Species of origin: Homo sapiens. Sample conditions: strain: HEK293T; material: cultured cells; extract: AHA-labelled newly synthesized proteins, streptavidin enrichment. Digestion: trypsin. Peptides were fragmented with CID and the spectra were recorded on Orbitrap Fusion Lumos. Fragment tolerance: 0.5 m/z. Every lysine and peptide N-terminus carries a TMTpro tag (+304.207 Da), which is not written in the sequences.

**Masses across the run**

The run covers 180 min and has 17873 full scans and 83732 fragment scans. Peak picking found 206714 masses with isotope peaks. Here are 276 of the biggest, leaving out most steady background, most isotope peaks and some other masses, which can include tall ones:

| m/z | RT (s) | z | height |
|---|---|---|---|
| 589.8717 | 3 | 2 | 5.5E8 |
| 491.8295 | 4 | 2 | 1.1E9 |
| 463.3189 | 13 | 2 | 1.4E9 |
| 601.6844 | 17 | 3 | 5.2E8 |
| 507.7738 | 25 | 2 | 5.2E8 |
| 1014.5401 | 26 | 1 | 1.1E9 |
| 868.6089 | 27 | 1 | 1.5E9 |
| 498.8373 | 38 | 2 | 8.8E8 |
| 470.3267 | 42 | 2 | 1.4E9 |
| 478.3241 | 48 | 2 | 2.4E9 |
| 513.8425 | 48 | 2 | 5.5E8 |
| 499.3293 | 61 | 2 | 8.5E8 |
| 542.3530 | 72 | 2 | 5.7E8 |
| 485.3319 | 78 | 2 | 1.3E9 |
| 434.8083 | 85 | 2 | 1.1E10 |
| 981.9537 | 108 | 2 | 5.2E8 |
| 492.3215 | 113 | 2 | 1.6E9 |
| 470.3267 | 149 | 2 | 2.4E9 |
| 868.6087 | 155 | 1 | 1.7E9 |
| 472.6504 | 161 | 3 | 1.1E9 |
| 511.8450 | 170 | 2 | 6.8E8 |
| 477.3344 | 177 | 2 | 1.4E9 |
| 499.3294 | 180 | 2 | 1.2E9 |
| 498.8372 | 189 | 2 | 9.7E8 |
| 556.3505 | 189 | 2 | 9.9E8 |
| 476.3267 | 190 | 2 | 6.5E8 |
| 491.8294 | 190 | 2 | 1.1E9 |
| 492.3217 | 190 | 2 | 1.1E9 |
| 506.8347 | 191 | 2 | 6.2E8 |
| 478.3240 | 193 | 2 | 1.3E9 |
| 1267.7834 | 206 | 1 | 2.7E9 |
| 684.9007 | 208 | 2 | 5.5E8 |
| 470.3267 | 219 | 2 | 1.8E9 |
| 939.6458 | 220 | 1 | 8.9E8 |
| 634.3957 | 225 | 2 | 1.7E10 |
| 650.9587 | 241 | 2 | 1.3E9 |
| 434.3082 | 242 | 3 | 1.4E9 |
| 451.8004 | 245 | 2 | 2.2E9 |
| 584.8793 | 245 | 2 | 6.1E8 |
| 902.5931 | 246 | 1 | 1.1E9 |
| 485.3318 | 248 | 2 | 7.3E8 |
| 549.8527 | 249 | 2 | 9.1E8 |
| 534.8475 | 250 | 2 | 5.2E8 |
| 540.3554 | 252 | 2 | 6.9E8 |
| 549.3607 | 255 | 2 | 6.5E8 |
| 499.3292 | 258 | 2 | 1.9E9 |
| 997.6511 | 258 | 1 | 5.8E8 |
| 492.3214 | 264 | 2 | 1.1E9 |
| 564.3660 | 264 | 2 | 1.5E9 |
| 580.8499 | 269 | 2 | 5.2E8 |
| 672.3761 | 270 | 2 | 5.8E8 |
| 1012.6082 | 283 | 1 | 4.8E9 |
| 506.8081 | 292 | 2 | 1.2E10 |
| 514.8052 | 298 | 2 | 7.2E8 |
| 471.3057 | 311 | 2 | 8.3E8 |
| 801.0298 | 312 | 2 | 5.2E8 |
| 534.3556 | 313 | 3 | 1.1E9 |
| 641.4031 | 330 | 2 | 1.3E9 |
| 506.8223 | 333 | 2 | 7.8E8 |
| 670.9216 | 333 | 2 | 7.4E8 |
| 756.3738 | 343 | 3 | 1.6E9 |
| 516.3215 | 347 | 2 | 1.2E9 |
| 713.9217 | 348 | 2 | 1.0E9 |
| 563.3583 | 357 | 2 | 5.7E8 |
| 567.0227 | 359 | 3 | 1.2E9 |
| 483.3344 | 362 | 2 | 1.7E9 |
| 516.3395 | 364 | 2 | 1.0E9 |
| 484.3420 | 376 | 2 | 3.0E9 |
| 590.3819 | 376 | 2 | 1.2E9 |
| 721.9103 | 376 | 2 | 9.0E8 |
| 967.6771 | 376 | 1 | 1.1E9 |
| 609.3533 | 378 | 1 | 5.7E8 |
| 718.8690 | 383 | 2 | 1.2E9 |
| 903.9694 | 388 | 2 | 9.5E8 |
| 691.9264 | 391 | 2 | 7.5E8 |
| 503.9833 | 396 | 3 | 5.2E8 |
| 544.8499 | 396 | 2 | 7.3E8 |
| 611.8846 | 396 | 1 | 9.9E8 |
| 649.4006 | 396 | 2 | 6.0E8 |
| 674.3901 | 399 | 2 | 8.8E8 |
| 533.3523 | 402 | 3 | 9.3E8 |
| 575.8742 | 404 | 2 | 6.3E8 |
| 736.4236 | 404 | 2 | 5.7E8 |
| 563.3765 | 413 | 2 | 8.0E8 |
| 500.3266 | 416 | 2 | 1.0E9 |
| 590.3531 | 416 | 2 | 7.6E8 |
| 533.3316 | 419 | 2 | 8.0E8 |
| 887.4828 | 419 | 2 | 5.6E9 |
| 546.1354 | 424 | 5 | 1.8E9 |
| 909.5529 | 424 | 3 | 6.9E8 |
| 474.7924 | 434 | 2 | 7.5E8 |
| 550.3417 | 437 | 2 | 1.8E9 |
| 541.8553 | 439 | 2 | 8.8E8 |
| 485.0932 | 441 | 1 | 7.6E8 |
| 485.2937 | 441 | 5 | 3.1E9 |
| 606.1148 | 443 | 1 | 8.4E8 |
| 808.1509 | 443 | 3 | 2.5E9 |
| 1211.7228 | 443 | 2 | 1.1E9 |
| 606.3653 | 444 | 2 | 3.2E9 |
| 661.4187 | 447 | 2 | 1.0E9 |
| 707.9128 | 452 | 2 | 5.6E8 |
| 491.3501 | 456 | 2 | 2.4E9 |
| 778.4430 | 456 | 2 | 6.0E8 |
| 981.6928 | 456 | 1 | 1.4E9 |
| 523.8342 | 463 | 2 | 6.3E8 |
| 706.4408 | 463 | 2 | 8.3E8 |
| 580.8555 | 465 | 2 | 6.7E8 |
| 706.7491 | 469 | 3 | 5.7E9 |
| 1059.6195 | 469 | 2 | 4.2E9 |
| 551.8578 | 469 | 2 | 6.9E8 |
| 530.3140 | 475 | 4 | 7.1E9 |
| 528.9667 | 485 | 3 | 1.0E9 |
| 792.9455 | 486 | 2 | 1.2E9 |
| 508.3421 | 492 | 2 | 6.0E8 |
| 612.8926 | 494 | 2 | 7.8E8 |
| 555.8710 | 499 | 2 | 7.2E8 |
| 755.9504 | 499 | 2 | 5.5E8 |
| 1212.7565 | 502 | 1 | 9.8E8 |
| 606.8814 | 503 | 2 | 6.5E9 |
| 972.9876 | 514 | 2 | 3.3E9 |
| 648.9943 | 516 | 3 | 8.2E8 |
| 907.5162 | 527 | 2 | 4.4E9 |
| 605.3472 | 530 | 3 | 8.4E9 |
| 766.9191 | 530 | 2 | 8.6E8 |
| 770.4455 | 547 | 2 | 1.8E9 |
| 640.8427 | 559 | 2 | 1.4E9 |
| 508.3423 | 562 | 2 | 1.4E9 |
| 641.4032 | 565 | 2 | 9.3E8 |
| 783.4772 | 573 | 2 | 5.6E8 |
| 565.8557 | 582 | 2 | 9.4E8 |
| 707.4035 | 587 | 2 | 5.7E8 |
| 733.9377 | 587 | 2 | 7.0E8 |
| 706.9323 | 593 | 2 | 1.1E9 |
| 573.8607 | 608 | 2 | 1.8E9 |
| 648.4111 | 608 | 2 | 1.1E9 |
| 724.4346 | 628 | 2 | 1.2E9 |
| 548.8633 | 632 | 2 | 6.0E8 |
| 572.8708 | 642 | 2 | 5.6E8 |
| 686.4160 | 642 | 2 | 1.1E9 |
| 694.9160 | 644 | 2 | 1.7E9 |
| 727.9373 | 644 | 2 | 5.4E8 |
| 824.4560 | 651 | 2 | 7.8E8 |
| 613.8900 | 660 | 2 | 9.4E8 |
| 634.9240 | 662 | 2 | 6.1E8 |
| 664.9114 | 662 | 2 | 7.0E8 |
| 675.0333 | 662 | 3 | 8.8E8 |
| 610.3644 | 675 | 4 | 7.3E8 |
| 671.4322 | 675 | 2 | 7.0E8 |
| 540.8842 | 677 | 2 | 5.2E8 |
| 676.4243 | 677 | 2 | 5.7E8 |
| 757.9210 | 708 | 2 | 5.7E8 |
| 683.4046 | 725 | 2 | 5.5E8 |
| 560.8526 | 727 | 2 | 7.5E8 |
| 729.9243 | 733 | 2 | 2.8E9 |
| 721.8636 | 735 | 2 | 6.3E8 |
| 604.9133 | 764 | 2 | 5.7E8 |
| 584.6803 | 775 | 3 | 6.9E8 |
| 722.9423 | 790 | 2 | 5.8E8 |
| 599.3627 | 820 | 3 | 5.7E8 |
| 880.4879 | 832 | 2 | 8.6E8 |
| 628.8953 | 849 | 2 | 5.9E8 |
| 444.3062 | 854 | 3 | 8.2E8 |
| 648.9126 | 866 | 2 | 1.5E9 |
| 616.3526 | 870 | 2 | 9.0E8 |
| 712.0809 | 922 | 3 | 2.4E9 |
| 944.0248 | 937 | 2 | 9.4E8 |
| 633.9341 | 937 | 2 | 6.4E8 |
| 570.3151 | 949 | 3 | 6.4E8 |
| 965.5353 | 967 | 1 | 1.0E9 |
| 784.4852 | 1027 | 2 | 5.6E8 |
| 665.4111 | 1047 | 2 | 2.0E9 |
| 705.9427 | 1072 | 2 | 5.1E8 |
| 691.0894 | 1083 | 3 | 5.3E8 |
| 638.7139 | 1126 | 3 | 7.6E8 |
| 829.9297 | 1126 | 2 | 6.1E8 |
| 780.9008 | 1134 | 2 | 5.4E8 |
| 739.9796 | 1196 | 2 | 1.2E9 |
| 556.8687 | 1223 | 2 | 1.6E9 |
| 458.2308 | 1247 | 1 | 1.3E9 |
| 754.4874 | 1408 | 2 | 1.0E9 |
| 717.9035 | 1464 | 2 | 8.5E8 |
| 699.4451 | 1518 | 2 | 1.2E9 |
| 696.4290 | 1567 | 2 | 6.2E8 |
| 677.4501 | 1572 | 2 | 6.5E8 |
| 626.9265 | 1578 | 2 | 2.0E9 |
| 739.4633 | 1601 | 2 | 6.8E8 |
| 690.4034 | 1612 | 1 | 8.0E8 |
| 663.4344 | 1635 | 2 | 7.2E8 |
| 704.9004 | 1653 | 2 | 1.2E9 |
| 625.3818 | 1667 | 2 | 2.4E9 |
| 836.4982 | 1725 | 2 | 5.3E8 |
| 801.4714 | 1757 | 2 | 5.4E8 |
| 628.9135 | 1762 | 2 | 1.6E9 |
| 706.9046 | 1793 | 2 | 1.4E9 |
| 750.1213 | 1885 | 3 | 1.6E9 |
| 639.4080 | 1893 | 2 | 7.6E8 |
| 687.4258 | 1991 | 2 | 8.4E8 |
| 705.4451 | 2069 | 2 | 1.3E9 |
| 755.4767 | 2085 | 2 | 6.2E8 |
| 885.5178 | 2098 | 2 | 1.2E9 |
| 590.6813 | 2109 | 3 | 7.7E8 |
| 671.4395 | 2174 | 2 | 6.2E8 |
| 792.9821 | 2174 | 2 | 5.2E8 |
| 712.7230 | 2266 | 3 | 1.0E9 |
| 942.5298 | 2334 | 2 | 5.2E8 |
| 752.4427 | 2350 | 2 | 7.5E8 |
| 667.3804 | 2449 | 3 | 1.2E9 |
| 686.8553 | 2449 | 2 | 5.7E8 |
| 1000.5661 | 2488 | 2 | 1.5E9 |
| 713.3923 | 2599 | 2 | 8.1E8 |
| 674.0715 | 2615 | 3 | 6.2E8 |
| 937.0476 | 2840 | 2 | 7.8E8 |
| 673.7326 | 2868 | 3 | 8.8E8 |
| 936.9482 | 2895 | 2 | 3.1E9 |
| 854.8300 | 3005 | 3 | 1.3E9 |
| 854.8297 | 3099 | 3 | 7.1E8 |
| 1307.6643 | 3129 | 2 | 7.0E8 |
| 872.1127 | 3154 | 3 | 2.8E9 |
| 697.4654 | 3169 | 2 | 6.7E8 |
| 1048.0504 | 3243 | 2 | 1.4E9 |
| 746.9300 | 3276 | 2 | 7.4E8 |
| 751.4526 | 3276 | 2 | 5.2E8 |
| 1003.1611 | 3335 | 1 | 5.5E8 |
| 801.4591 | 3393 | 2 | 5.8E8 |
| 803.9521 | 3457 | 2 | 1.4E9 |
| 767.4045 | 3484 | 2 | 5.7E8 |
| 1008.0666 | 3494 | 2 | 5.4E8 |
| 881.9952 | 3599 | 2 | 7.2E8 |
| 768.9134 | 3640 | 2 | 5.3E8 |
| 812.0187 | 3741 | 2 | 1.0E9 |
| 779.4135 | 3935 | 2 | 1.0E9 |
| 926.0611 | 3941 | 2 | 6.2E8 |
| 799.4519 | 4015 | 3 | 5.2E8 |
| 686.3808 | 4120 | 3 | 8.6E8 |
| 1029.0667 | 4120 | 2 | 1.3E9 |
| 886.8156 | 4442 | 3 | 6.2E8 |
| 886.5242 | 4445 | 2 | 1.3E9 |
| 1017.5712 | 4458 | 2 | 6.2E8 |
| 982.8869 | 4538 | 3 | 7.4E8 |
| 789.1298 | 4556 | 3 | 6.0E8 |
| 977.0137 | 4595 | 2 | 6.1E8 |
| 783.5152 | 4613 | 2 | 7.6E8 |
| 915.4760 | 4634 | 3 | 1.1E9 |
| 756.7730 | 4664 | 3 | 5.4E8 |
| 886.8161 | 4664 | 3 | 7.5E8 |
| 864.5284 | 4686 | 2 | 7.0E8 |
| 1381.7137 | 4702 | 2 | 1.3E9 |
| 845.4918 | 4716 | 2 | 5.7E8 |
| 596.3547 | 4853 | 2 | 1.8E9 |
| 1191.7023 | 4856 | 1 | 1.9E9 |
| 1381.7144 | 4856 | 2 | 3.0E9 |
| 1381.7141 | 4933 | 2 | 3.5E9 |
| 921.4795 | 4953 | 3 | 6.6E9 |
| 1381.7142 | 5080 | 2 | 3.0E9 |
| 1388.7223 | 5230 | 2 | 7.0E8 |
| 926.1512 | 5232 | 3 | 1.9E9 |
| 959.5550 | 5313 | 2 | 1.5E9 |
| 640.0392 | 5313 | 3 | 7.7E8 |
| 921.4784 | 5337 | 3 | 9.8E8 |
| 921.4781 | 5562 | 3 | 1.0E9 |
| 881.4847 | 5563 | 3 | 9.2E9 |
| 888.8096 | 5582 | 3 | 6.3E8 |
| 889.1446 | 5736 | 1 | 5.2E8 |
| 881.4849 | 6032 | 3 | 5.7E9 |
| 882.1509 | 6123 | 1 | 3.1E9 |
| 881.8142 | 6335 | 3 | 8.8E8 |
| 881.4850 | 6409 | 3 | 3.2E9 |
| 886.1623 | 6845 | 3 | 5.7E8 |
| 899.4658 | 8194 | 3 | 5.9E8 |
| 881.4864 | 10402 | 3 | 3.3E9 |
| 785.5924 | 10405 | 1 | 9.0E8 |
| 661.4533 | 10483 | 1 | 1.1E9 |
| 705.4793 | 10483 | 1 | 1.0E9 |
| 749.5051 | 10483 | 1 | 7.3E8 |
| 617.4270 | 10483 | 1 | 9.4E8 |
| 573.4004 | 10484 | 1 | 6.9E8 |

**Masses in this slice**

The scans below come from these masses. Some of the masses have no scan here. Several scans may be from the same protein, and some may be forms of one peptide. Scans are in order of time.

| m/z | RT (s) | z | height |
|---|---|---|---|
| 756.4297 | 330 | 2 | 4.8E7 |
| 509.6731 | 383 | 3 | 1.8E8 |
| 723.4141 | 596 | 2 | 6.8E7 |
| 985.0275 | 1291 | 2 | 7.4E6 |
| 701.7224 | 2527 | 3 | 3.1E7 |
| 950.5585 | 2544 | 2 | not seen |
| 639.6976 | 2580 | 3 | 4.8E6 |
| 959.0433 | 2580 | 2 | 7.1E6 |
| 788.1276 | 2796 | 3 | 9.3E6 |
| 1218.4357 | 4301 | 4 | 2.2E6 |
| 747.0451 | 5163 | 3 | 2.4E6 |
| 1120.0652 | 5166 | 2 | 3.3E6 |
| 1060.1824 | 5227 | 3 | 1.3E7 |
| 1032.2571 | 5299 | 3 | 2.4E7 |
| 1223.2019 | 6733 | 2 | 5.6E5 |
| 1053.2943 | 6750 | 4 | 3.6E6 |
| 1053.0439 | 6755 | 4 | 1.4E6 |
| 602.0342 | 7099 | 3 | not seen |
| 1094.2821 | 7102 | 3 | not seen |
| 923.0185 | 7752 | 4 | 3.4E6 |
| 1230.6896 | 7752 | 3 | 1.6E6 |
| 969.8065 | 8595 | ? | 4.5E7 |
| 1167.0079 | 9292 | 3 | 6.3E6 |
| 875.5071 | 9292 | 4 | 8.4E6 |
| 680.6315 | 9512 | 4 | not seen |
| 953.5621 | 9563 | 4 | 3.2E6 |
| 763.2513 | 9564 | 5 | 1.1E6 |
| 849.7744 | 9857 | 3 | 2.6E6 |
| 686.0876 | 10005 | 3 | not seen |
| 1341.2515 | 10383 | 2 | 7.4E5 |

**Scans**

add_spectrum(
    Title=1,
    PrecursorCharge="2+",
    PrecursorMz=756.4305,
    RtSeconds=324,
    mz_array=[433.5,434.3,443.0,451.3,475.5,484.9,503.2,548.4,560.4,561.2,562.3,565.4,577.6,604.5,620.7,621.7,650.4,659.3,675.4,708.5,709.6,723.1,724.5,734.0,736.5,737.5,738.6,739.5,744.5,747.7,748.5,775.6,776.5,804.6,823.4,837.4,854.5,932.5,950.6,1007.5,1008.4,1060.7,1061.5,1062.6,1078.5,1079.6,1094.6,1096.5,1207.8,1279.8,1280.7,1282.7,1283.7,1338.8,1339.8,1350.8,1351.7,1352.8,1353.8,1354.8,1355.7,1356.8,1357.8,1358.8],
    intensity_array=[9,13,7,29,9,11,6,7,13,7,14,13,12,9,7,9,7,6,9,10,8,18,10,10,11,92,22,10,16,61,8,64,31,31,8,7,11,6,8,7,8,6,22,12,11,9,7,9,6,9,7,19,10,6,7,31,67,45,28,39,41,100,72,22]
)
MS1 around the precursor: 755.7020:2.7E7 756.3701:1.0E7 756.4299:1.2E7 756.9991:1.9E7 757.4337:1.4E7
Candidate: EQLEQEK [medium, 70%]
Labelled peaks: 434.3 b1, 451.3 y1, 562.3 b2, 675.4 b3, 708.5 y3, 747.7 prec-H2O++, 837.4 y4, 950.6 y5, 1060.7 y6-H2O, 1061.5 b6, 1062.6 b6 isotope, 1078.5 y6, 1079.6 y6 isotope

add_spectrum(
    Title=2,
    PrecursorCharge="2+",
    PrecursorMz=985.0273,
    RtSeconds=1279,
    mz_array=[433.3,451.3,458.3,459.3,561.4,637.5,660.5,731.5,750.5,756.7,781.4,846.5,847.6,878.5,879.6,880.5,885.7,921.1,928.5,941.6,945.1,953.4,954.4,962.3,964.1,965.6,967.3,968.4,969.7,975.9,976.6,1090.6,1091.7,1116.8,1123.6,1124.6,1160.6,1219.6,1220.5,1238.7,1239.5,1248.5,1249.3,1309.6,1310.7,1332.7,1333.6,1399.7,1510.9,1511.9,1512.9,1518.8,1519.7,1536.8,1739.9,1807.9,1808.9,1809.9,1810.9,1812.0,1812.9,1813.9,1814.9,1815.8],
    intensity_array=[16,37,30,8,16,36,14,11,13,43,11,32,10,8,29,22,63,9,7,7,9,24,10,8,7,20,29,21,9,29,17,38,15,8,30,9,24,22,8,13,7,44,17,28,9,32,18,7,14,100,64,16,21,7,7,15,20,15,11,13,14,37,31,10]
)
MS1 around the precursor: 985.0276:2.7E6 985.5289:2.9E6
Candidate: QQVADEDEIWK [high, 99%]
Labelled peaks: 433.3 b1, 451.3 y1, 561.4 b2, 637.5 y2, 660.5 b3, 731.5 b4, 750.5 y3, 846.5 b5, 847.6 b5 isotope, 879.6 y4, 975.9 prec-H2O++, 1090.6 b7, 1091.7 b7 isotope, 1123.6 y6, 1124.6 y6 isotope, 1219.6 b8, 1220.5 b8 isotope, 1238.7 y7, 1239.5 y7 isotope, 1309.6 y8, 1310.7 y8 isotope, 1332.7 b9, 1333.6 b9 isotope, 1518.8 b10, 1519.7 y10-NH3, 1536.8 y10

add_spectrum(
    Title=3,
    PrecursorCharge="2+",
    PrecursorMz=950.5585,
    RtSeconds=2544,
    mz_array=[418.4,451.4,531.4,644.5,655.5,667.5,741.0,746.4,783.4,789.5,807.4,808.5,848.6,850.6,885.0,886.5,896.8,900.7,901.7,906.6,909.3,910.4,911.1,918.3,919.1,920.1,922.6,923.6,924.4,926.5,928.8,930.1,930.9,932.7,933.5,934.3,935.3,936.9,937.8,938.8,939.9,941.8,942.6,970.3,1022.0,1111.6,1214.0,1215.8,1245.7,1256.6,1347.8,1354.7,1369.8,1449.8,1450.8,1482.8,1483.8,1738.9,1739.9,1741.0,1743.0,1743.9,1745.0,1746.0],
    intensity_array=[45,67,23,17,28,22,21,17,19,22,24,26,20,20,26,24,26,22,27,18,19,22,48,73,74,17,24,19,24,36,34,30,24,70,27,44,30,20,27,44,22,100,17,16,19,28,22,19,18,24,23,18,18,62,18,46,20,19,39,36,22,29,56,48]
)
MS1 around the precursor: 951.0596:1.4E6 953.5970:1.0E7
Candidate: LQSGVNTLQGFK [high, 99%]
Labelled peaks: 418.4 b1, 451.4 y1, 655.5 y3, 783.4 y4, 789.5 b5, 886.5 b6-NH3, 941.8 prec-H2O++, 1111.6 y7, 1245.7 b9, 1354.7 y10, 1449.8 b11, 1450.8 b11 isotope, 1482.8 y11, 1483.8 y11 isotope

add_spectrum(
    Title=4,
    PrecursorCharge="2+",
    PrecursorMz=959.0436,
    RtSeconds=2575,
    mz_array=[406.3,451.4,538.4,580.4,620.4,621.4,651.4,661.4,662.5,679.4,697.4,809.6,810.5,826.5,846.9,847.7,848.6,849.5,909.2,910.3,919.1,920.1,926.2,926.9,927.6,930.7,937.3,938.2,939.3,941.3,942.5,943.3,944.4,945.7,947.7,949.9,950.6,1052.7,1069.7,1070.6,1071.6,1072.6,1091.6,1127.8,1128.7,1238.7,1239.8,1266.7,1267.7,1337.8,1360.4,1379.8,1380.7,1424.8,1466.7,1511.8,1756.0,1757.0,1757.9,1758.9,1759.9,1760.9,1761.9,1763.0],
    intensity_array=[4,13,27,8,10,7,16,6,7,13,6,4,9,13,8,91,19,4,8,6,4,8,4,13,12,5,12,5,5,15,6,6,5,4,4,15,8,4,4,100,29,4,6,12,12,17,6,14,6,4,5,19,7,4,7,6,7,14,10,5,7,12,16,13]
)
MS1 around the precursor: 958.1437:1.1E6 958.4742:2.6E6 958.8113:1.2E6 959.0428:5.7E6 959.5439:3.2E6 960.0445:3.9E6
Candidate: TSSVFEDPVISK [high, 99%]
Labelled peaks: 406.3 b1, 451.4 y1, 538.4 y2, 580.4 b3, 651.4 y3, 661.4 b4-H2O, 679.4 b4, 826.5 b5, 847.7 y5, 848.6 y5 isotope, 949.9 prec-H2O++, 1052.7 b7-H2O, 1070.6 b7, 1071.6 b7 isotope, 1091.6 y7, 1238.7 y8, 1239.8 y8 isotope, 1266.7 b9, 1267.7 b9 isotope, 1337.8 y9, 1379.8 b10, 1380.7 b10 isotope, 1424.8 y10, 1466.7 b11, 1511.8 y11

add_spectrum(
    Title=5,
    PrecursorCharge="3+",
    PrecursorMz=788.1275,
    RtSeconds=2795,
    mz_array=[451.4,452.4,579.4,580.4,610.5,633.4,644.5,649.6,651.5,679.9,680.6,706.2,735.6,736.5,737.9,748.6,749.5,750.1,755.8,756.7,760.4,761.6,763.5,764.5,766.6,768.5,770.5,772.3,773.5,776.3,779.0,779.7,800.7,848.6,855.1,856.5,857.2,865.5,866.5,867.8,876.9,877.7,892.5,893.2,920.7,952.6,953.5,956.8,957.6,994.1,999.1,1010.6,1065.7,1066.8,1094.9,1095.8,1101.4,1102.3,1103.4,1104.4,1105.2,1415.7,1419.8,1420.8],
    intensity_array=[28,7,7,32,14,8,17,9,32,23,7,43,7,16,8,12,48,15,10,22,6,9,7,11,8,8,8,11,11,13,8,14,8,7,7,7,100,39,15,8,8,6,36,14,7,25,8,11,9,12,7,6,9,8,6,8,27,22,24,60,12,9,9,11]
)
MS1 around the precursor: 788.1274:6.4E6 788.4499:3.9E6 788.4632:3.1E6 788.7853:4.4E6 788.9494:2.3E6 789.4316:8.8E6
Candidate: AFGSGIDIKPGTPPIAGR [high, 99%]
Labelled peaks: 580.4 b3, 610.5 y6, 649.6 y10++, 706.2 y11++, 749.5 b9++, 763.5 y12++, 768.5 y8, 865.5 y9, 866.5 y9 isotope, 876.9 b12++, 892.5 y15++, 920.7 y16++, 952.6 b7, 953.5 b7 isotope, 994.1 y17++, 1065.7 b8, 1066.8 b8 isotope, 1094.9 b17++

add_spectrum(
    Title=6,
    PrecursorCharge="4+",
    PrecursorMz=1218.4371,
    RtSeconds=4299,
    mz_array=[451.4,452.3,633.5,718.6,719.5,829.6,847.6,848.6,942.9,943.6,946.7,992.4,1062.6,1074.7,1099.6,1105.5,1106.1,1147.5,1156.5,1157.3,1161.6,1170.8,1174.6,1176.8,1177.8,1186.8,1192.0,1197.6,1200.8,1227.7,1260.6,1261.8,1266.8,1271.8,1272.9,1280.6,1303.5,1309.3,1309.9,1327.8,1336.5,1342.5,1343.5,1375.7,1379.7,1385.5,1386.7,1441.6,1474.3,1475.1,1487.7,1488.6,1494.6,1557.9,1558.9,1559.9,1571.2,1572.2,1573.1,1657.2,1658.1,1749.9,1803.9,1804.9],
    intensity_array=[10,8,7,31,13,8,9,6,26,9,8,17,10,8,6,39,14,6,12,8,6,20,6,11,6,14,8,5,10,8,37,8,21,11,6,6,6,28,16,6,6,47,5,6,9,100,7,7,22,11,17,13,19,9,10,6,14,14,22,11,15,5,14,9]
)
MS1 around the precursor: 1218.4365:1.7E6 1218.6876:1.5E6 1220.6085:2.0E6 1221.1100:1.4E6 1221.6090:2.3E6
Candidate: FPSTETATLAQKPSQDTEKPLEPVSTVQVEPAVK picked at isotope +1 [low, 45%]; else FPSTETATLAQKPSQ[Deamidated]DTEKPLEPVSTVQVEPAVK [very low, 25%]; else FPSTETATLAQ[Deamidated]KPSQDTEKPLEPVSTVQVEPAVK [very low, 15%]
Labelled peaks for the first candidate: 451.4 y1, 718.6 y4, 719.5 y4 isotope, 829.6 y5-H2O, 847.6 y5, 848.6 y5 isotope, 942.9 b12++, 946.7 y6, 1074.7 y7, 1197.6 b17-H2O++, 1280.6 y18++, 1487.7 b19++, 1557.9 y12, 1558.9 y12 isotope, 1657.2 b22++

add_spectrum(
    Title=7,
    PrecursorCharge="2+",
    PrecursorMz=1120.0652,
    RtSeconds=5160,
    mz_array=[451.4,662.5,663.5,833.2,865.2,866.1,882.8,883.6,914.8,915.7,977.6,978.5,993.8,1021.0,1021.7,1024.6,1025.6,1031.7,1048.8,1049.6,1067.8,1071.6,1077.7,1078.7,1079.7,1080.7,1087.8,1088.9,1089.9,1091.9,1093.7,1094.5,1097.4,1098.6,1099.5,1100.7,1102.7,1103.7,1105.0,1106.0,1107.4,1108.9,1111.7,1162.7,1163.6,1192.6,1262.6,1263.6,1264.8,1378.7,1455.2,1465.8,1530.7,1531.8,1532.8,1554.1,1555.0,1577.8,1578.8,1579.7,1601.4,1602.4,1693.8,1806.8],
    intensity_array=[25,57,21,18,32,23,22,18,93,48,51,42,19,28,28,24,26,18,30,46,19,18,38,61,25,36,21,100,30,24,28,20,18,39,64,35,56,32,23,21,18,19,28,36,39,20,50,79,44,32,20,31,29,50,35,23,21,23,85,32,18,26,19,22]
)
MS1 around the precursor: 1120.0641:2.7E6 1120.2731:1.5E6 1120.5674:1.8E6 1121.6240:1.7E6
Candidate: ELDLSDANPEVTMTMLR [fairly high, 90%]
Labelled peaks: 662.5 b3, 663.5 b3 isotope, 977.6 b6, 1048.8 b7, 1077.7 y9, 1162.7 b8, 1262.6 y11, 1577.8 y14

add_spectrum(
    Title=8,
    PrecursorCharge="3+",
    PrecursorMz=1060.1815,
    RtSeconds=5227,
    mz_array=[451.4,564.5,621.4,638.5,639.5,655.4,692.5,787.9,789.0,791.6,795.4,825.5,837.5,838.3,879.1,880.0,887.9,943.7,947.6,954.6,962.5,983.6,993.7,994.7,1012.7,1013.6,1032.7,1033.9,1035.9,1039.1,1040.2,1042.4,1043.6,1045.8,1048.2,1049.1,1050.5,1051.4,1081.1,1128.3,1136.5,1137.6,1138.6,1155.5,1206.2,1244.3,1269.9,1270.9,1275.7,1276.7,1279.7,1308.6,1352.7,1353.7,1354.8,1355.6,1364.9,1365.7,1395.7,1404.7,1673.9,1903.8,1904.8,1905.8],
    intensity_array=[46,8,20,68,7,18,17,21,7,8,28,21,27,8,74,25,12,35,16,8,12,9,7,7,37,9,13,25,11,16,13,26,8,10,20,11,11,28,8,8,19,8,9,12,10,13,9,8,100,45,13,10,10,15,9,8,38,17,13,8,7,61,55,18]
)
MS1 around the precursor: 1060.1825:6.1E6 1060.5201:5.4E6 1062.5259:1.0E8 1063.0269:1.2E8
Candidate: NDDDSSEAMN[Deamidated]DILAQVATNTETSK [very low, 30%]; else N[Deamidated]DDDSSEAMNDILAQVATNTETSK [very low, 30%]; else NDDDSSEAMNDILAQ[Deamidated]VATNTETSK [very low, 15%]
The doubt is over which residue is modified.
Labelled peaks for the first candidate: 451.4 y1, 621.4 y3-H2O or a3, 983.6 y6, 1012.7 b16++, 1039.1 b17-H2O++, 1050.5 b7-NH3, 1138.6 y8-NH3 or b8, 1155.5 y8 or b19++, 1206.2 b20++, 1364.9 b23++

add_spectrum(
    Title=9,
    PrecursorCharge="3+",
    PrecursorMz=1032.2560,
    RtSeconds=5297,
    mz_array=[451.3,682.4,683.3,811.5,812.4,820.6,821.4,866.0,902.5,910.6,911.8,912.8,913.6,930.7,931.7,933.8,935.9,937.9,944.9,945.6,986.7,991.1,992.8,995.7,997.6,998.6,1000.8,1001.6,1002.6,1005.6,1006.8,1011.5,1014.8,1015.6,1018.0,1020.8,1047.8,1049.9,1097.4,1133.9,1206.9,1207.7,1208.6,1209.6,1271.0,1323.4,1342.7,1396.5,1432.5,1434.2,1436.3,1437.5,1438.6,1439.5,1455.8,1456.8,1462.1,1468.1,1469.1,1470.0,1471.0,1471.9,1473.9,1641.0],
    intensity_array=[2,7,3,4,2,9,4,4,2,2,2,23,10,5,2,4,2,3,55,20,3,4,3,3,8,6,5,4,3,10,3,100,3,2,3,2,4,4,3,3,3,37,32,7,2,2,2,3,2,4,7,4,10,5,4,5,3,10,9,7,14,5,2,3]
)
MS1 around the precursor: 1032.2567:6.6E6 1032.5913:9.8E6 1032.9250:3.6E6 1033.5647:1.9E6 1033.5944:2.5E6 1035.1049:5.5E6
Candidate: SYSM[Oxidation]IVNNLLKPISVEGSSK [high, 99%]
Labelled peaks: 451.3 y1, 682.4 y4, 683.3 y4 isotope, 811.5 y5, 812.4 y5 isotope, 820.6 y10++, 902.5 b5, 910.6 y6, 933.8 y12++, 944.9 b11++, 997.6 y7, 998.6 y7 isotope, 1047.8 y14++, 1207.7 y9, 1208.6 y9 isotope, 1342.7 b9, 1438.6 b10-NH3, 1439.5 b10-NH3 isotope, 1455.8 b10, 1456.8 b10 isotope

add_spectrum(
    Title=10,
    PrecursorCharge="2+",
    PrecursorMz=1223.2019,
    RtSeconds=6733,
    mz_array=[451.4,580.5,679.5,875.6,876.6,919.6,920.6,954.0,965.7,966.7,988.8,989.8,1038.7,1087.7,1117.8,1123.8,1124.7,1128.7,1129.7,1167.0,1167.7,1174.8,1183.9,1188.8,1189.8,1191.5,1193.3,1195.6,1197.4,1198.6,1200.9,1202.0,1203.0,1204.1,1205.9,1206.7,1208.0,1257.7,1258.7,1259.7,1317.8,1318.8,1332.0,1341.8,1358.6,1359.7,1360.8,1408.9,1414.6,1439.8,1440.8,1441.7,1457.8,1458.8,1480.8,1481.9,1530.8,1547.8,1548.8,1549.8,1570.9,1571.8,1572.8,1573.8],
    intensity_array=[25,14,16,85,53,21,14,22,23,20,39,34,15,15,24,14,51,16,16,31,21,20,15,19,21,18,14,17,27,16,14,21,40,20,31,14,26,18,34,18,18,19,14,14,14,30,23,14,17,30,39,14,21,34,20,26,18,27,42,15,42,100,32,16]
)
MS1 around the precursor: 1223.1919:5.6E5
Candidate: QNASFLYETVLPVVEK [fairly high, 90%]
Labelled peaks: 451.4 y1, 580.5 y2, 679.5 y3, 875.6 y5, 876.6 y5 isotope, 965.7 b6, 988.8 y6, 1087.7 y7, 1128.7 b7, 1188.8 y8, 1257.7 b8, 1317.8 y9, 1341.8 b9-NH3, 1358.6 b9, 1439.8 b10-H2O, 1440.8 b10-NH3, 1441.7 b10-NH3 isotope, 1457.8 b10, 1480.8 y10, 1570.9 b11

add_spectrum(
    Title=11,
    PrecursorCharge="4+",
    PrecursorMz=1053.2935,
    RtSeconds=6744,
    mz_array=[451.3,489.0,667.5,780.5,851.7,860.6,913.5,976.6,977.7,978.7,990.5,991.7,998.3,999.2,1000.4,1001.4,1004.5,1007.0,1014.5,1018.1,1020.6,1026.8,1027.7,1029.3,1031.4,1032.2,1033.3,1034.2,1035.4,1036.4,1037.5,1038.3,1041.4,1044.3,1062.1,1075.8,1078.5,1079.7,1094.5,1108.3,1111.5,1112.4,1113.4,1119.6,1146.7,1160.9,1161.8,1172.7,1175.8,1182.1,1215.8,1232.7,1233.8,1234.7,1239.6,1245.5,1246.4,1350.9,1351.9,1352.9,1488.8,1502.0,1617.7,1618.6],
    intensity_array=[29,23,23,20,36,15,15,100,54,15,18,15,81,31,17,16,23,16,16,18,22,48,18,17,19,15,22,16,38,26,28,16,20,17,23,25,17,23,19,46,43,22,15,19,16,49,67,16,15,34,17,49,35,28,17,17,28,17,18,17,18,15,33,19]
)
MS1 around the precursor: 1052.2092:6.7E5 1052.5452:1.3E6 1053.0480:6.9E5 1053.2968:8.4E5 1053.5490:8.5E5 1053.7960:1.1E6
Candidate: NGQESGLEIGTDTIQFGAPASNGNENEVVPVLSEK picked at isotope +1 [low, 50%]; else NGQESGLEIGTDTIQFGAPASN[Deamidated]GNENEVVPVLSEK [very low, 20%]
Labelled peaks for the first candidate: 451.3 y1, 489.0 y6++, 667.5 y3, 780.5 y4, 976.6 y6, 977.7 y6 isotope, 990.5 b7, 1026.8 b17++, 1044.3 y17++, 1062.1 b18++, 1075.8 y7, 1079.7 y18++, 1108.3 y19++, 1119.6 b8, 1172.7 y20-H2O++, 1232.7 b9, 1233.8 b9 isotope, 1617.7 b29++

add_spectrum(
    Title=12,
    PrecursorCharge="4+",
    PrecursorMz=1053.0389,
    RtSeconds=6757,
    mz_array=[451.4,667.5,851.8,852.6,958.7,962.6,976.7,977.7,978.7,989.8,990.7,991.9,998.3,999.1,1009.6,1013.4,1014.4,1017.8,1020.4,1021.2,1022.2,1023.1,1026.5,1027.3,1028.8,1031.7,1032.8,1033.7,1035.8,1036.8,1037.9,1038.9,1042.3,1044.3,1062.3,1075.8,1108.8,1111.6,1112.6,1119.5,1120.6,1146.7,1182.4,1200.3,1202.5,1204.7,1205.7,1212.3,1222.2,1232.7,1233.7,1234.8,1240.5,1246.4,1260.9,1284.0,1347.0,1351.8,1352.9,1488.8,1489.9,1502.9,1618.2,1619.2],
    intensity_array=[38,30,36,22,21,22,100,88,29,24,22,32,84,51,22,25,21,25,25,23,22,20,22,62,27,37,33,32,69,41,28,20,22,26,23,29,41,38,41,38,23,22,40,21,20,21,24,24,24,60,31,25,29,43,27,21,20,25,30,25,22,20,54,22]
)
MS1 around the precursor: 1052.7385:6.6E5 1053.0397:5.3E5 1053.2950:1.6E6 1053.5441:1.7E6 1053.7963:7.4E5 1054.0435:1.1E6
Candidate: NGQESGLEIGTDTIQFGAPASNGNENEVVPVLSEK [fairly high, 90%]
Labelled peaks: 451.4 y1, 667.5 y3, 958.7 y6-H2O, 962.6 a7, 976.7 y6, 1017.8 b17-H2O++, 1026.5 b17++, 1044.3 y17++, 1062.3 b18++, 1075.8 y7, 1119.5 b8, 1120.6 b8 isotope, 1204.7 a9, 1232.7 b9, 1233.7 b9 isotope, 1352.9 y23++

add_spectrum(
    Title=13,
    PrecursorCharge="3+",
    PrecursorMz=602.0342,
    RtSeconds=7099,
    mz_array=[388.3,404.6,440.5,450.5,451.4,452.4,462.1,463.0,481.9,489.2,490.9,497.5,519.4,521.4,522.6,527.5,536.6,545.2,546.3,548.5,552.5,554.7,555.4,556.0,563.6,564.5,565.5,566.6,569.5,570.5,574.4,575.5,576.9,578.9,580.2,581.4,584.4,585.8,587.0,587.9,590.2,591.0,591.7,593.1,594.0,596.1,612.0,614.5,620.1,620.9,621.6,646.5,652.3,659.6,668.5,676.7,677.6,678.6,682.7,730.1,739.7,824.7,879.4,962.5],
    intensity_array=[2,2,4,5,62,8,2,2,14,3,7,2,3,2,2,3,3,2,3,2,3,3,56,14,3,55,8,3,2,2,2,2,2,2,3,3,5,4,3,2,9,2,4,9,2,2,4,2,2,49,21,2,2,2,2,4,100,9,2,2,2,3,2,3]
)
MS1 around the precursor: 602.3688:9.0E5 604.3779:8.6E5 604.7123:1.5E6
Candidate: GDLFAATFLIK [high, 99%]
Labelled peaks: 451.4 y1, 452.4 y1 isotope, 481.9 b7-H2O++, 555.4 b8-H2O++, 564.5 y2, 565.5 y2 isotope, 590.2 b3, 620.9 b9++, 677.6 y3 or b10++, 824.7 y4

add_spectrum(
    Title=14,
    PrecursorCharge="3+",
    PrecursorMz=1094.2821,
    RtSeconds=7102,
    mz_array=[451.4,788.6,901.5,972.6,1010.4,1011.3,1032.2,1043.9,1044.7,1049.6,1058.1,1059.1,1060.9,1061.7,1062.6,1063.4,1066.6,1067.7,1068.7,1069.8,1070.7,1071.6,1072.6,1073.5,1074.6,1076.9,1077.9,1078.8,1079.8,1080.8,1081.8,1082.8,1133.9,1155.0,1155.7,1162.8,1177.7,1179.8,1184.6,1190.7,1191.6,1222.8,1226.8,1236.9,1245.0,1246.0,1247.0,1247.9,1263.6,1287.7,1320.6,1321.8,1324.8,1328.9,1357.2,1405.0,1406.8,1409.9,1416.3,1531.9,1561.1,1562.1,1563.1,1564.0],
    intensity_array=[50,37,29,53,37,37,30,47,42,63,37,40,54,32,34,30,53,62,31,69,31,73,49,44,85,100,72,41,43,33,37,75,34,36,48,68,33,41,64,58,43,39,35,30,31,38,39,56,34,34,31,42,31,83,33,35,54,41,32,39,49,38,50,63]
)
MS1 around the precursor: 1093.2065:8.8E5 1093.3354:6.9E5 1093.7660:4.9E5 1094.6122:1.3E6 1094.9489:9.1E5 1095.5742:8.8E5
Candidate: NGAFVNAATLGAQETPLHLVALYSSK [fairly high, 90%]
Labelled peaks: 451.4 y1, 788.6 y4, 901.5 y5, 972.6 y6, 1071.6 y7, 1072.6 y7 isotope, 1155.0 b20++, 1184.6 y8, 1190.7 b21++, 1245.0 y21++, 1263.6 b10, 1320.6 b11, 1321.8 y9, 1328.9 b23++, 1531.9 y11

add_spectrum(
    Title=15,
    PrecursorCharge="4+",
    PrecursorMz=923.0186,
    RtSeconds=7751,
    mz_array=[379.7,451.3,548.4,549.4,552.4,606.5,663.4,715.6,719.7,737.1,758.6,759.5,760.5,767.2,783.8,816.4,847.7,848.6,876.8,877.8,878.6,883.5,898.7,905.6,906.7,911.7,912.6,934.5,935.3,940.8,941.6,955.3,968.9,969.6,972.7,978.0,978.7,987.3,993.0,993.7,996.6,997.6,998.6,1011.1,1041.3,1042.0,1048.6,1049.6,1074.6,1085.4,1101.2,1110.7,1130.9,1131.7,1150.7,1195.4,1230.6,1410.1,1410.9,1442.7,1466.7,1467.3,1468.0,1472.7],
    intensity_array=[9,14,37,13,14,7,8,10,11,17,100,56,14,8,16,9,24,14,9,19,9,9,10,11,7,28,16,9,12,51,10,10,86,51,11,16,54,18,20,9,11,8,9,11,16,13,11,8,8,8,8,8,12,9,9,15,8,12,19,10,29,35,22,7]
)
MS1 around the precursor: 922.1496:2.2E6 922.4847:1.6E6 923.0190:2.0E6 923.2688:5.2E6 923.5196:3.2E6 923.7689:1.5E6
Candidate: HGLANLTAELLQQGANPNLQTEEALPLPK [fairly high, 90%]
Labelled peaks: 451.3 y1, 548.4 y2, 549.4 y2 isotope, 606.5 b9++, 715.6 y10++, 719.7 b11++, 758.6 y4, 759.5 y4 isotope, 783.8 b12++, 847.7 b13++, 911.7 b15++, 934.5 y14++, 968.9 b16++, 998.6 y16++, 1130.9 b19++, 1230.6 y20-H2O++, 1410.1 b24++, 1466.7 b25++

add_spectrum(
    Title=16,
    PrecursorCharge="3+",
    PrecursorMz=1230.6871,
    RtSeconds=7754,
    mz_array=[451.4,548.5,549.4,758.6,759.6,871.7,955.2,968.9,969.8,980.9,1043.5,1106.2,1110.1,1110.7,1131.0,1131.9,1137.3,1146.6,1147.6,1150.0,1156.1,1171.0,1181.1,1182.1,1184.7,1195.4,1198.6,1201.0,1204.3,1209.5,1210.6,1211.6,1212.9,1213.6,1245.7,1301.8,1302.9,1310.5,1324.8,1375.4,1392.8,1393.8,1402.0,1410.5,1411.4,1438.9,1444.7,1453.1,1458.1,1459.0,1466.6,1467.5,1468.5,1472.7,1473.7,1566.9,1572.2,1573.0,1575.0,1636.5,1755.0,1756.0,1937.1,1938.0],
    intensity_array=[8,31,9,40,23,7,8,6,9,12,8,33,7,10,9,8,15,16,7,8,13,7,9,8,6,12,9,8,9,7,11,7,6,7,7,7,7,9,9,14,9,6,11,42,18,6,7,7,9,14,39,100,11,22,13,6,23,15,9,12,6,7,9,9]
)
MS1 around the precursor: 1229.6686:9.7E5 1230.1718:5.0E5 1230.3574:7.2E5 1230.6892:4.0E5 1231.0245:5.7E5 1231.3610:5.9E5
Candidate: HGLANLTAELLQ[Deamidated]QGANPNLQTEEALPLPK [very low, 30%]; else HGLAN[Deamidated]LTAELLQQGANPNLQTEEALPLPK [very low, 15%]; else HGLANLTAELLQQ[Deamidated]GANPNLQTEEALPLPK [very low, 10%]; else HGLANLTAELLQQGANPN[Deamidated]LQTEEALPLPK [very low, 10%]
The doubt is over which residue is modified.
Labelled peaks for the first candidate: 451.4 y1, 548.5 y2, 549.4 y2 isotope, 758.6 y4, 759.6 y4 isotope, 871.7 y5, 968.9 b16++, 1131.0 b19++, 1195.4 b20++, 1245.7 b21++, 1301.8 y9, 1302.9 y9 isotope, 1310.5 b22++, 1324.8 b10, 1410.5 b24++, 1458.1 b25-H2O++, 1466.6 b25++, 1566.9 b12, 1572.2 b27++, 1937.1 b16, 1938.0 b16 isotope

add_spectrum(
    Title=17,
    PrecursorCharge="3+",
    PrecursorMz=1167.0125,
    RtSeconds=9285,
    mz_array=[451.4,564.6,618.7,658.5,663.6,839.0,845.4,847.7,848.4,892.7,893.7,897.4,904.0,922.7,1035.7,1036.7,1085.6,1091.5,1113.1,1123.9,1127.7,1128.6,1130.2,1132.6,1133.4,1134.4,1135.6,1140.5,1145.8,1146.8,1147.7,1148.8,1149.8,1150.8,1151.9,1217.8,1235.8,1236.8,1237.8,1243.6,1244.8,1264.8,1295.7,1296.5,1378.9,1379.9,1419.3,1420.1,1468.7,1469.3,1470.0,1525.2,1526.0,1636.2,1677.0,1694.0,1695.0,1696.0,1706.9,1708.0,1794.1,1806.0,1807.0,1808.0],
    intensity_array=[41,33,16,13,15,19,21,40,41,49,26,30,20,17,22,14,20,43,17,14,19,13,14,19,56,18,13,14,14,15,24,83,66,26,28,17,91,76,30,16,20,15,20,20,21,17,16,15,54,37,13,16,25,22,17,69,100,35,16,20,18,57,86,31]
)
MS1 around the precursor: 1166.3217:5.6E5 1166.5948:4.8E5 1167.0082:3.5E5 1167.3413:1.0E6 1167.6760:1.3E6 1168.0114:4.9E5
Candidate: TFQLQLLSPSSSIVPAFNTGTITQVIK [fairly high, 90%]
Labelled peaks: 451.4 y1, 564.6 y2, 663.6 y3, 847.7 y13++, 892.7 y5, 893.7 y5 isotope, 897.4 y14++, 922.7 b5, 1035.7 b6, 1036.7 b6 isotope, 1123.9 y19-H2O++, 1132.6 y19++, 1145.8 y8-H2O, 1146.8 y8-NH3, 1148.8 b7, 1149.8 b7 isotope, 1217.8 b8-H2O, 1235.8 b8, 1236.8 b8 isotope, 1264.8 y9, 1378.9 y10, 1379.9 y10 isotope, 1419.3 b24++, 1468.7 b25++, 1525.2 b26++, 1526.0 y11, 1677.0 y13-NH3, 1694.0 y13, 1706.9 b13, 1708.0 b13 isotope, 1806.0 b14

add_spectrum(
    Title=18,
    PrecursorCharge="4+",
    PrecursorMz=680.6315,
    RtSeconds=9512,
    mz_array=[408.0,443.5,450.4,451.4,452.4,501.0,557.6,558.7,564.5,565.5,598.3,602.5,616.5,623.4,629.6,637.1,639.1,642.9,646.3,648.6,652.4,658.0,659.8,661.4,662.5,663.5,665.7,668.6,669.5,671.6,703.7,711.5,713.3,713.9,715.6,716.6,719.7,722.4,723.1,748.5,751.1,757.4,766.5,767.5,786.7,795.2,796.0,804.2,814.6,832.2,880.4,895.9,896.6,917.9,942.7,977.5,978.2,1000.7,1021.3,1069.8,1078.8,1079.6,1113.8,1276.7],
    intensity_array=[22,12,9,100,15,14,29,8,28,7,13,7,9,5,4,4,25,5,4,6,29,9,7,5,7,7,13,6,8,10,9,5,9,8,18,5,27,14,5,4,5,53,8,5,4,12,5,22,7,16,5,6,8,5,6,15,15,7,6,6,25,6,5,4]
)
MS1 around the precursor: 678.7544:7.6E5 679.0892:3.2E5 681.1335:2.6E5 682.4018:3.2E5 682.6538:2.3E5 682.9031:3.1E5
Candidate: LLAIVADLYEQEQYSDLK [high, 99%]
Labelled peaks: 408.0 b5++, 443.5 b6++, 451.4 y1, 452.4 y1 isotope, 501.0 b7++, 557.6 b8++, 564.5 y2, 565.5 y2 isotope, 602.5 b3, 639.1 b9++, 658.0 y8++, 662.5 y3-NH3, 703.7 b10++, 715.6 b4, 716.6 b4 isotope, 722.4 y9++, 748.5 y4-H2O, 757.4 b17+++, 766.5 y4, 795.2 y10-H2O++, 804.2 y10++, 814.6 b5, 832.2 b12++, 977.5 b14++, 1000.7 b7, 1021.3 b15++, 1069.8 b16-H2O++, 1078.8 b16++, 1113.8 b8, 1276.7 b9

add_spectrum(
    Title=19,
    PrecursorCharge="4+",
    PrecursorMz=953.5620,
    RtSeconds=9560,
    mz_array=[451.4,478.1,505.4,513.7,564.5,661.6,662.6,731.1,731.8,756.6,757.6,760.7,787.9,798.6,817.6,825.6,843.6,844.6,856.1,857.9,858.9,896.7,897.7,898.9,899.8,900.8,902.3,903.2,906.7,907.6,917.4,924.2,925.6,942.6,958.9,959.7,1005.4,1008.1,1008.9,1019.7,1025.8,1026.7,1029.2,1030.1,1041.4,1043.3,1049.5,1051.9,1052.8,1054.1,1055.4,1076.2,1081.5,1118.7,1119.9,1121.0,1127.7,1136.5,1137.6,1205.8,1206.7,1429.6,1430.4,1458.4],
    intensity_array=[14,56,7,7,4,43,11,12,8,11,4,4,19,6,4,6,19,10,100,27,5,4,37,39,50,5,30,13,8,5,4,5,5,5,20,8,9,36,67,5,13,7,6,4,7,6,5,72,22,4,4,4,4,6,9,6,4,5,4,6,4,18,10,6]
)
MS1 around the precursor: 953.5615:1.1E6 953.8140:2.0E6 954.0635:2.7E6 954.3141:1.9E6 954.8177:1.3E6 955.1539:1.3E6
Candidate: EAPPVVPPLANAISAALVSPATSQSIAPPVPLK [fairly high, 90%]
Labelled peaks: 451.4 y1, 478.1 y6++, 505.4 b2, 564.5 y2, 661.6 y3, 662.6 y3 isotope, 731.1 b12++, 760.7 y4, 798.6 b5, 857.9 y5 or b15-H2O++, 897.7 b6, 902.3 b16++, 958.9 b17++, 1005.4 y17++, 1008.1 b18++, 1025.8 y7, 1026.7 y7 isotope, 1051.9 b19++, 1076.2 y19++, 1119.9 y20++, 1429.6 b27++

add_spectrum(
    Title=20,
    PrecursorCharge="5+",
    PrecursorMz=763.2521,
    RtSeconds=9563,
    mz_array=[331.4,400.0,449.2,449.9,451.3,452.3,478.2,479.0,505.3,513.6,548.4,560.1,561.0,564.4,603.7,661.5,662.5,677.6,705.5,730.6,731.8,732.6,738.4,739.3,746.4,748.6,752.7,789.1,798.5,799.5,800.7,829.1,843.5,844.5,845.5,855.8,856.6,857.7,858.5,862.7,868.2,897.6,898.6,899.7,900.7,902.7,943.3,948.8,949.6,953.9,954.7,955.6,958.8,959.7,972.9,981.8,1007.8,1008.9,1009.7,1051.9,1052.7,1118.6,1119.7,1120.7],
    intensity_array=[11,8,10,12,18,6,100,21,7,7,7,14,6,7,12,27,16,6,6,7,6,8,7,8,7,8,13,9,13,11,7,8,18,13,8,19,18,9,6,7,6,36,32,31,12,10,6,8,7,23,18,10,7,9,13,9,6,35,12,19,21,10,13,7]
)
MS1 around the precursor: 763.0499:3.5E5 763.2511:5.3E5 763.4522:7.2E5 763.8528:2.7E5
Candidate: EAPPVVPPLANAISAALVSPATSQSIAPPVPLK picked at isotope +1 [medium, 80%]; else EAPPVVPPLAN[Deamidated]AISAALVSPATSQSIAPPVPLK [very low, 5%]
The 1 Da shift has two readings: isotope or deamidation.
Labelled peaks for the first candidate: 331.4 y3++, 451.3 y1, 452.3 y1 isotope, 478.2 y6++, 505.3 b2, 564.4 y2, 661.5 y3, 677.6 y10++, 798.5 b5, 855.8 y14++, 857.7 y5, 897.6 b6, 948.8 y16++, 954.7 y6, 955.6 y6 isotope, 958.8 b17++, 1051.9 b19++, 1119.7 y20++

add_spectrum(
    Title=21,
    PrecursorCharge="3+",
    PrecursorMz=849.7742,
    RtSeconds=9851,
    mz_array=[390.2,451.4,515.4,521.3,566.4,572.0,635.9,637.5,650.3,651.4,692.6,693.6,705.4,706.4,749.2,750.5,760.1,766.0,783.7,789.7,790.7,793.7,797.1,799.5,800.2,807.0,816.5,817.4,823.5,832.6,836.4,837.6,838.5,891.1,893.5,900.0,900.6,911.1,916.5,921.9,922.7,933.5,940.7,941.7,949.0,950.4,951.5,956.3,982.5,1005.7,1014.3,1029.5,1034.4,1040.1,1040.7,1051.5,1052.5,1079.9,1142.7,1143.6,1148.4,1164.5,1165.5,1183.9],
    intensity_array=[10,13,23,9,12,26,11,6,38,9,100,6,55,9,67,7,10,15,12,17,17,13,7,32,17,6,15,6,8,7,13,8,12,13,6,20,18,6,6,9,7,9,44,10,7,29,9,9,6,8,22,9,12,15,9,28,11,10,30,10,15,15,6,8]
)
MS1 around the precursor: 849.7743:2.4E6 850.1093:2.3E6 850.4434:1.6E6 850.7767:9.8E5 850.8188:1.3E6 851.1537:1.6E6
Candidate: DDAVPNLIQLITNSVEMHAY [high, 99%]
Labelled peaks: 390.2 y3, 521.3 y4, 650.3 y5, 651.4 y5 isotope, 692.6 b10++, 705.4 b4, 706.4 b4 isotope, 749.2 b11++ or y6, 760.1 y13++, 790.7 b12-H2O++, 799.5 b12++, 816.5 y14++, 836.4 y7, 837.6 y7 isotope, 891.1 b14-H2O++, 900.0 b14++, 916.5 b6, 921.9 y16++, 940.7 b15-H2O++, 950.4 y8, 951.5 y8 isotope, 1014.3 b16++, 1029.5 b7, 1034.4 y9-NH3, 1051.5 y9, 1052.5 y9 isotope, 1079.9 b17++, 1142.7 b8, 1143.6 b8 isotope, 1148.4 b18++, 1164.5 y10, 1165.5 y10 isotope, 1183.9 b19++

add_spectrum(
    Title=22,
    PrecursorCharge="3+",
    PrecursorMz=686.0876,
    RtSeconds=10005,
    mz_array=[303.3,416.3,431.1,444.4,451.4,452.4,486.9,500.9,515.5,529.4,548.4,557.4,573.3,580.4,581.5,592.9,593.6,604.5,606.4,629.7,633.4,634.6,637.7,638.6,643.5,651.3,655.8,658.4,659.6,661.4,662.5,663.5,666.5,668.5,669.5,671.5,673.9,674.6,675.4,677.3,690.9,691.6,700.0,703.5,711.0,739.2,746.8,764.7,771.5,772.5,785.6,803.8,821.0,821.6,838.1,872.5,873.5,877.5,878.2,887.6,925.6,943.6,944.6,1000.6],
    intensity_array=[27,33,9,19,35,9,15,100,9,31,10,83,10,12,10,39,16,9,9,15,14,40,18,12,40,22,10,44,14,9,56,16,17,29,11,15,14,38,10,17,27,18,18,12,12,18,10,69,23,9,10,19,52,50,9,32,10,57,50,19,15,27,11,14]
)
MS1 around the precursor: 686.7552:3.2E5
Candidate: PLFPQILATIELLQR [high, 99%]
Labelled peaks: 303.3 y2, 416.3 y3, 515.5 b2, 529.4 y4, 557.4 b7++, 592.9 b8++, 634.6 a3 or b9-H2O++, 643.5 b9++, 658.4 y5, 659.6 y5 isotope, 662.5 b3, 663.5 b3 isotope, 700.0 b10++, 764.7 b11++, 771.5 y6, 772.5 y6 isotope, 821.0 b12++, 872.5 y7, 873.5 y7 isotope, 877.5 b13++, 887.6 b5, 943.6 y8, 944.6 y8 isotope, 1000.6 b6

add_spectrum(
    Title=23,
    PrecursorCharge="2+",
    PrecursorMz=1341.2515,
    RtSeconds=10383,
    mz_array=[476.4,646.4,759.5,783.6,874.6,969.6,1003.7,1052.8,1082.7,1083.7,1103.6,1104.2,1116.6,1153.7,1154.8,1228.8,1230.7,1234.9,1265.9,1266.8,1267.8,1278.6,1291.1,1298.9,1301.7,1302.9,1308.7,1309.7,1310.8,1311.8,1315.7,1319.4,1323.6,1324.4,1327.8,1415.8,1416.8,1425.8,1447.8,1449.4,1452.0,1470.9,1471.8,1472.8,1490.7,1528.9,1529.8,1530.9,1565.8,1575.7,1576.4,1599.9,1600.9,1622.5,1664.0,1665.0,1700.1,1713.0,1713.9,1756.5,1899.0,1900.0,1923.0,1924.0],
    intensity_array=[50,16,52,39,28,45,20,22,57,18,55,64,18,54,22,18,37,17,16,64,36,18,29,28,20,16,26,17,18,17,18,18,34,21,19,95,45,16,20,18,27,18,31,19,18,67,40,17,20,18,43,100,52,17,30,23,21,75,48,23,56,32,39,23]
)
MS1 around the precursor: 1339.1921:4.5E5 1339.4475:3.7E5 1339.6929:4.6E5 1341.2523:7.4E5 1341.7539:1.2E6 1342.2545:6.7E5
Candidate: GNPPLWLALANNLEDIASTLVR [high, 99%]
Labelled peaks: 476.4 b2, 646.4 y6, 759.5 y7, 783.6 b5, 874.6 y8, 969.6 b6, 1003.7 y9, 1082.7 b7, 1083.7 b7 isotope, 1103.6 y20++, 1116.6 y10, 1153.7 b8, 1154.8 b8 isotope, 1230.7 y11, 1266.8 b9, 1267.8 b9 isotope, 1415.8 y13, 1416.8 y13 isotope, 1528.9 y14, 1529.8 y14 isotope, 1565.8 b12, 1599.9 y15, 1600.9 y15 isotope, 1713.0 y16, 1713.9 y16 isotope, 1899.0 y17, 1900.0 y17 isotope, 1923.0 b15, 1924.0 b15 isotope

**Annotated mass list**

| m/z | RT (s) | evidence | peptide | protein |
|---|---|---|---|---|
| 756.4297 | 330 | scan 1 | EQLEQEK (uncertain) | - |
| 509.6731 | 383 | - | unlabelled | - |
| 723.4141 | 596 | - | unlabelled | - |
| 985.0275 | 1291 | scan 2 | QQVADEDEIWK | PRRC2C |
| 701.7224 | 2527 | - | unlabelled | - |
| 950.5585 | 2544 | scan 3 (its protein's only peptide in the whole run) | LQSGVNTLQGFK | BRD7 (rests on one peptide) |
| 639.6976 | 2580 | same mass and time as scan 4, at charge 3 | TSSVFEDPVISK | MRPS7 |
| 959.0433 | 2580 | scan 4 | TSSVFEDPVISK | MRPS7 |
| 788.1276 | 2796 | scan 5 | AFGSGIDIKPGTPPIAGR | PRRC2C |
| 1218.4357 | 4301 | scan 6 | FPSTETATLAQKPSQDTEKPLEPVSTVQVEPAVK picked at isotope +1 (only a guess) | PRRC2C, if the peptide is right |
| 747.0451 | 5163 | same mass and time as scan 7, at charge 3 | ELDLSDANPEVTMTMLR | ANKFY1 |
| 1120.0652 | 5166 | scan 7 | ELDLSDANPEVTMTMLR | ANKFY1 |
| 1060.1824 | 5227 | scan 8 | NDDDSSEAMN[Deamidated]DILAQVATNTETSK (only a guess) | AP1G1, if the peptide is right |
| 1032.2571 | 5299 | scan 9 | SYSM[Oxidation]IVNNLLKPISVEGSSK | CACYBP |
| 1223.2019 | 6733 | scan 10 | QNASFLYETVLPVVEK | EXOC8 |
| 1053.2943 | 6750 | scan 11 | NGQESGLEIGTDTIQFGAPASNGNENEVVPVLSEK picked at isotope +1 (uncertain) | PRRC2C, if the peptide is right |
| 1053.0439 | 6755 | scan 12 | NGQESGLEIGTDTIQFGAPASNGNENEVVPVLSEK | PRRC2C |
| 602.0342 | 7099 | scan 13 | GDLFAATFLIK | ANKFY1 |
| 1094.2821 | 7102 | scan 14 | NGAFVNAATLGAQETPLHLVALYSSK | ANKFY1 |
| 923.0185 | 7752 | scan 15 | HGLANLTAELLQQGANPNLQTEEALPLPK | ANKFY1 |
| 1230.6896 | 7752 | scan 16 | HGLANLTAELLQ[Deamidated]QGANPNLQTEEALPLPK (only a guess) | ANKFY1, if the peptide is right |
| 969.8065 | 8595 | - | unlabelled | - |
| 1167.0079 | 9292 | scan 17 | TFQLQLLSPSSSIVPAFNTGTITQVIK | AP1G1 |
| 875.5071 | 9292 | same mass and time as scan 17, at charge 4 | TFQLQLLSPSSSIVPAFNTGTITQVIK | AP1G1 |
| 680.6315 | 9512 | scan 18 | LLAIVADLYEQEQYSDLK | ANKFY1 |
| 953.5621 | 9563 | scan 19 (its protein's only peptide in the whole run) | EAPPVVPPLANAISAALVSPATSQSIAPPVPLK | BUB1 (rests on one peptide) |
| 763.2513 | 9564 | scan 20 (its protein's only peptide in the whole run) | EAPPVVPPLANAISAALVSPATSQSIAPPVPLK picked at isotope +1 (uncertain) | BUB1 (rests on one peptide) |
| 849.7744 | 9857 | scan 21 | DDAVPNLIQLITNSVEMHAY | AP1G1 |
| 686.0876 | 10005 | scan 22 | PLFPQILATIELLQR | ARAF |
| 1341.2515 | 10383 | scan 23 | GNPPLWLALANNLEDIASTLVR | ANKFY1 |

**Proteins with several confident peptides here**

- Scans 2, 5 and 12: 3 peptides of Protein PRRC2C (PRRC2C, Q9Y520). These scans cover residues 436-446, 2041-2075 and 2662-2679 of its 2896 residues. Scans 6 and 11 may belong here too.
- Scans 7, 13, 14, 15, 18 and 23: 6 peptides of Rabankyrin-5 (ANKFY1, Q9P2R3). These scans cover residues 54-71, 103-119, 300-336, 501-529 and 688-709 of its 1169 residues. Scan 16 may belong here too.
- Scans 17 and 21: 2 peptides of AP-1 complex subunit gamma-1 (AP1G1, O43747). These scans cover residues 435-454 and 757-783 of its 822 residues. Scan 8 may belong here too.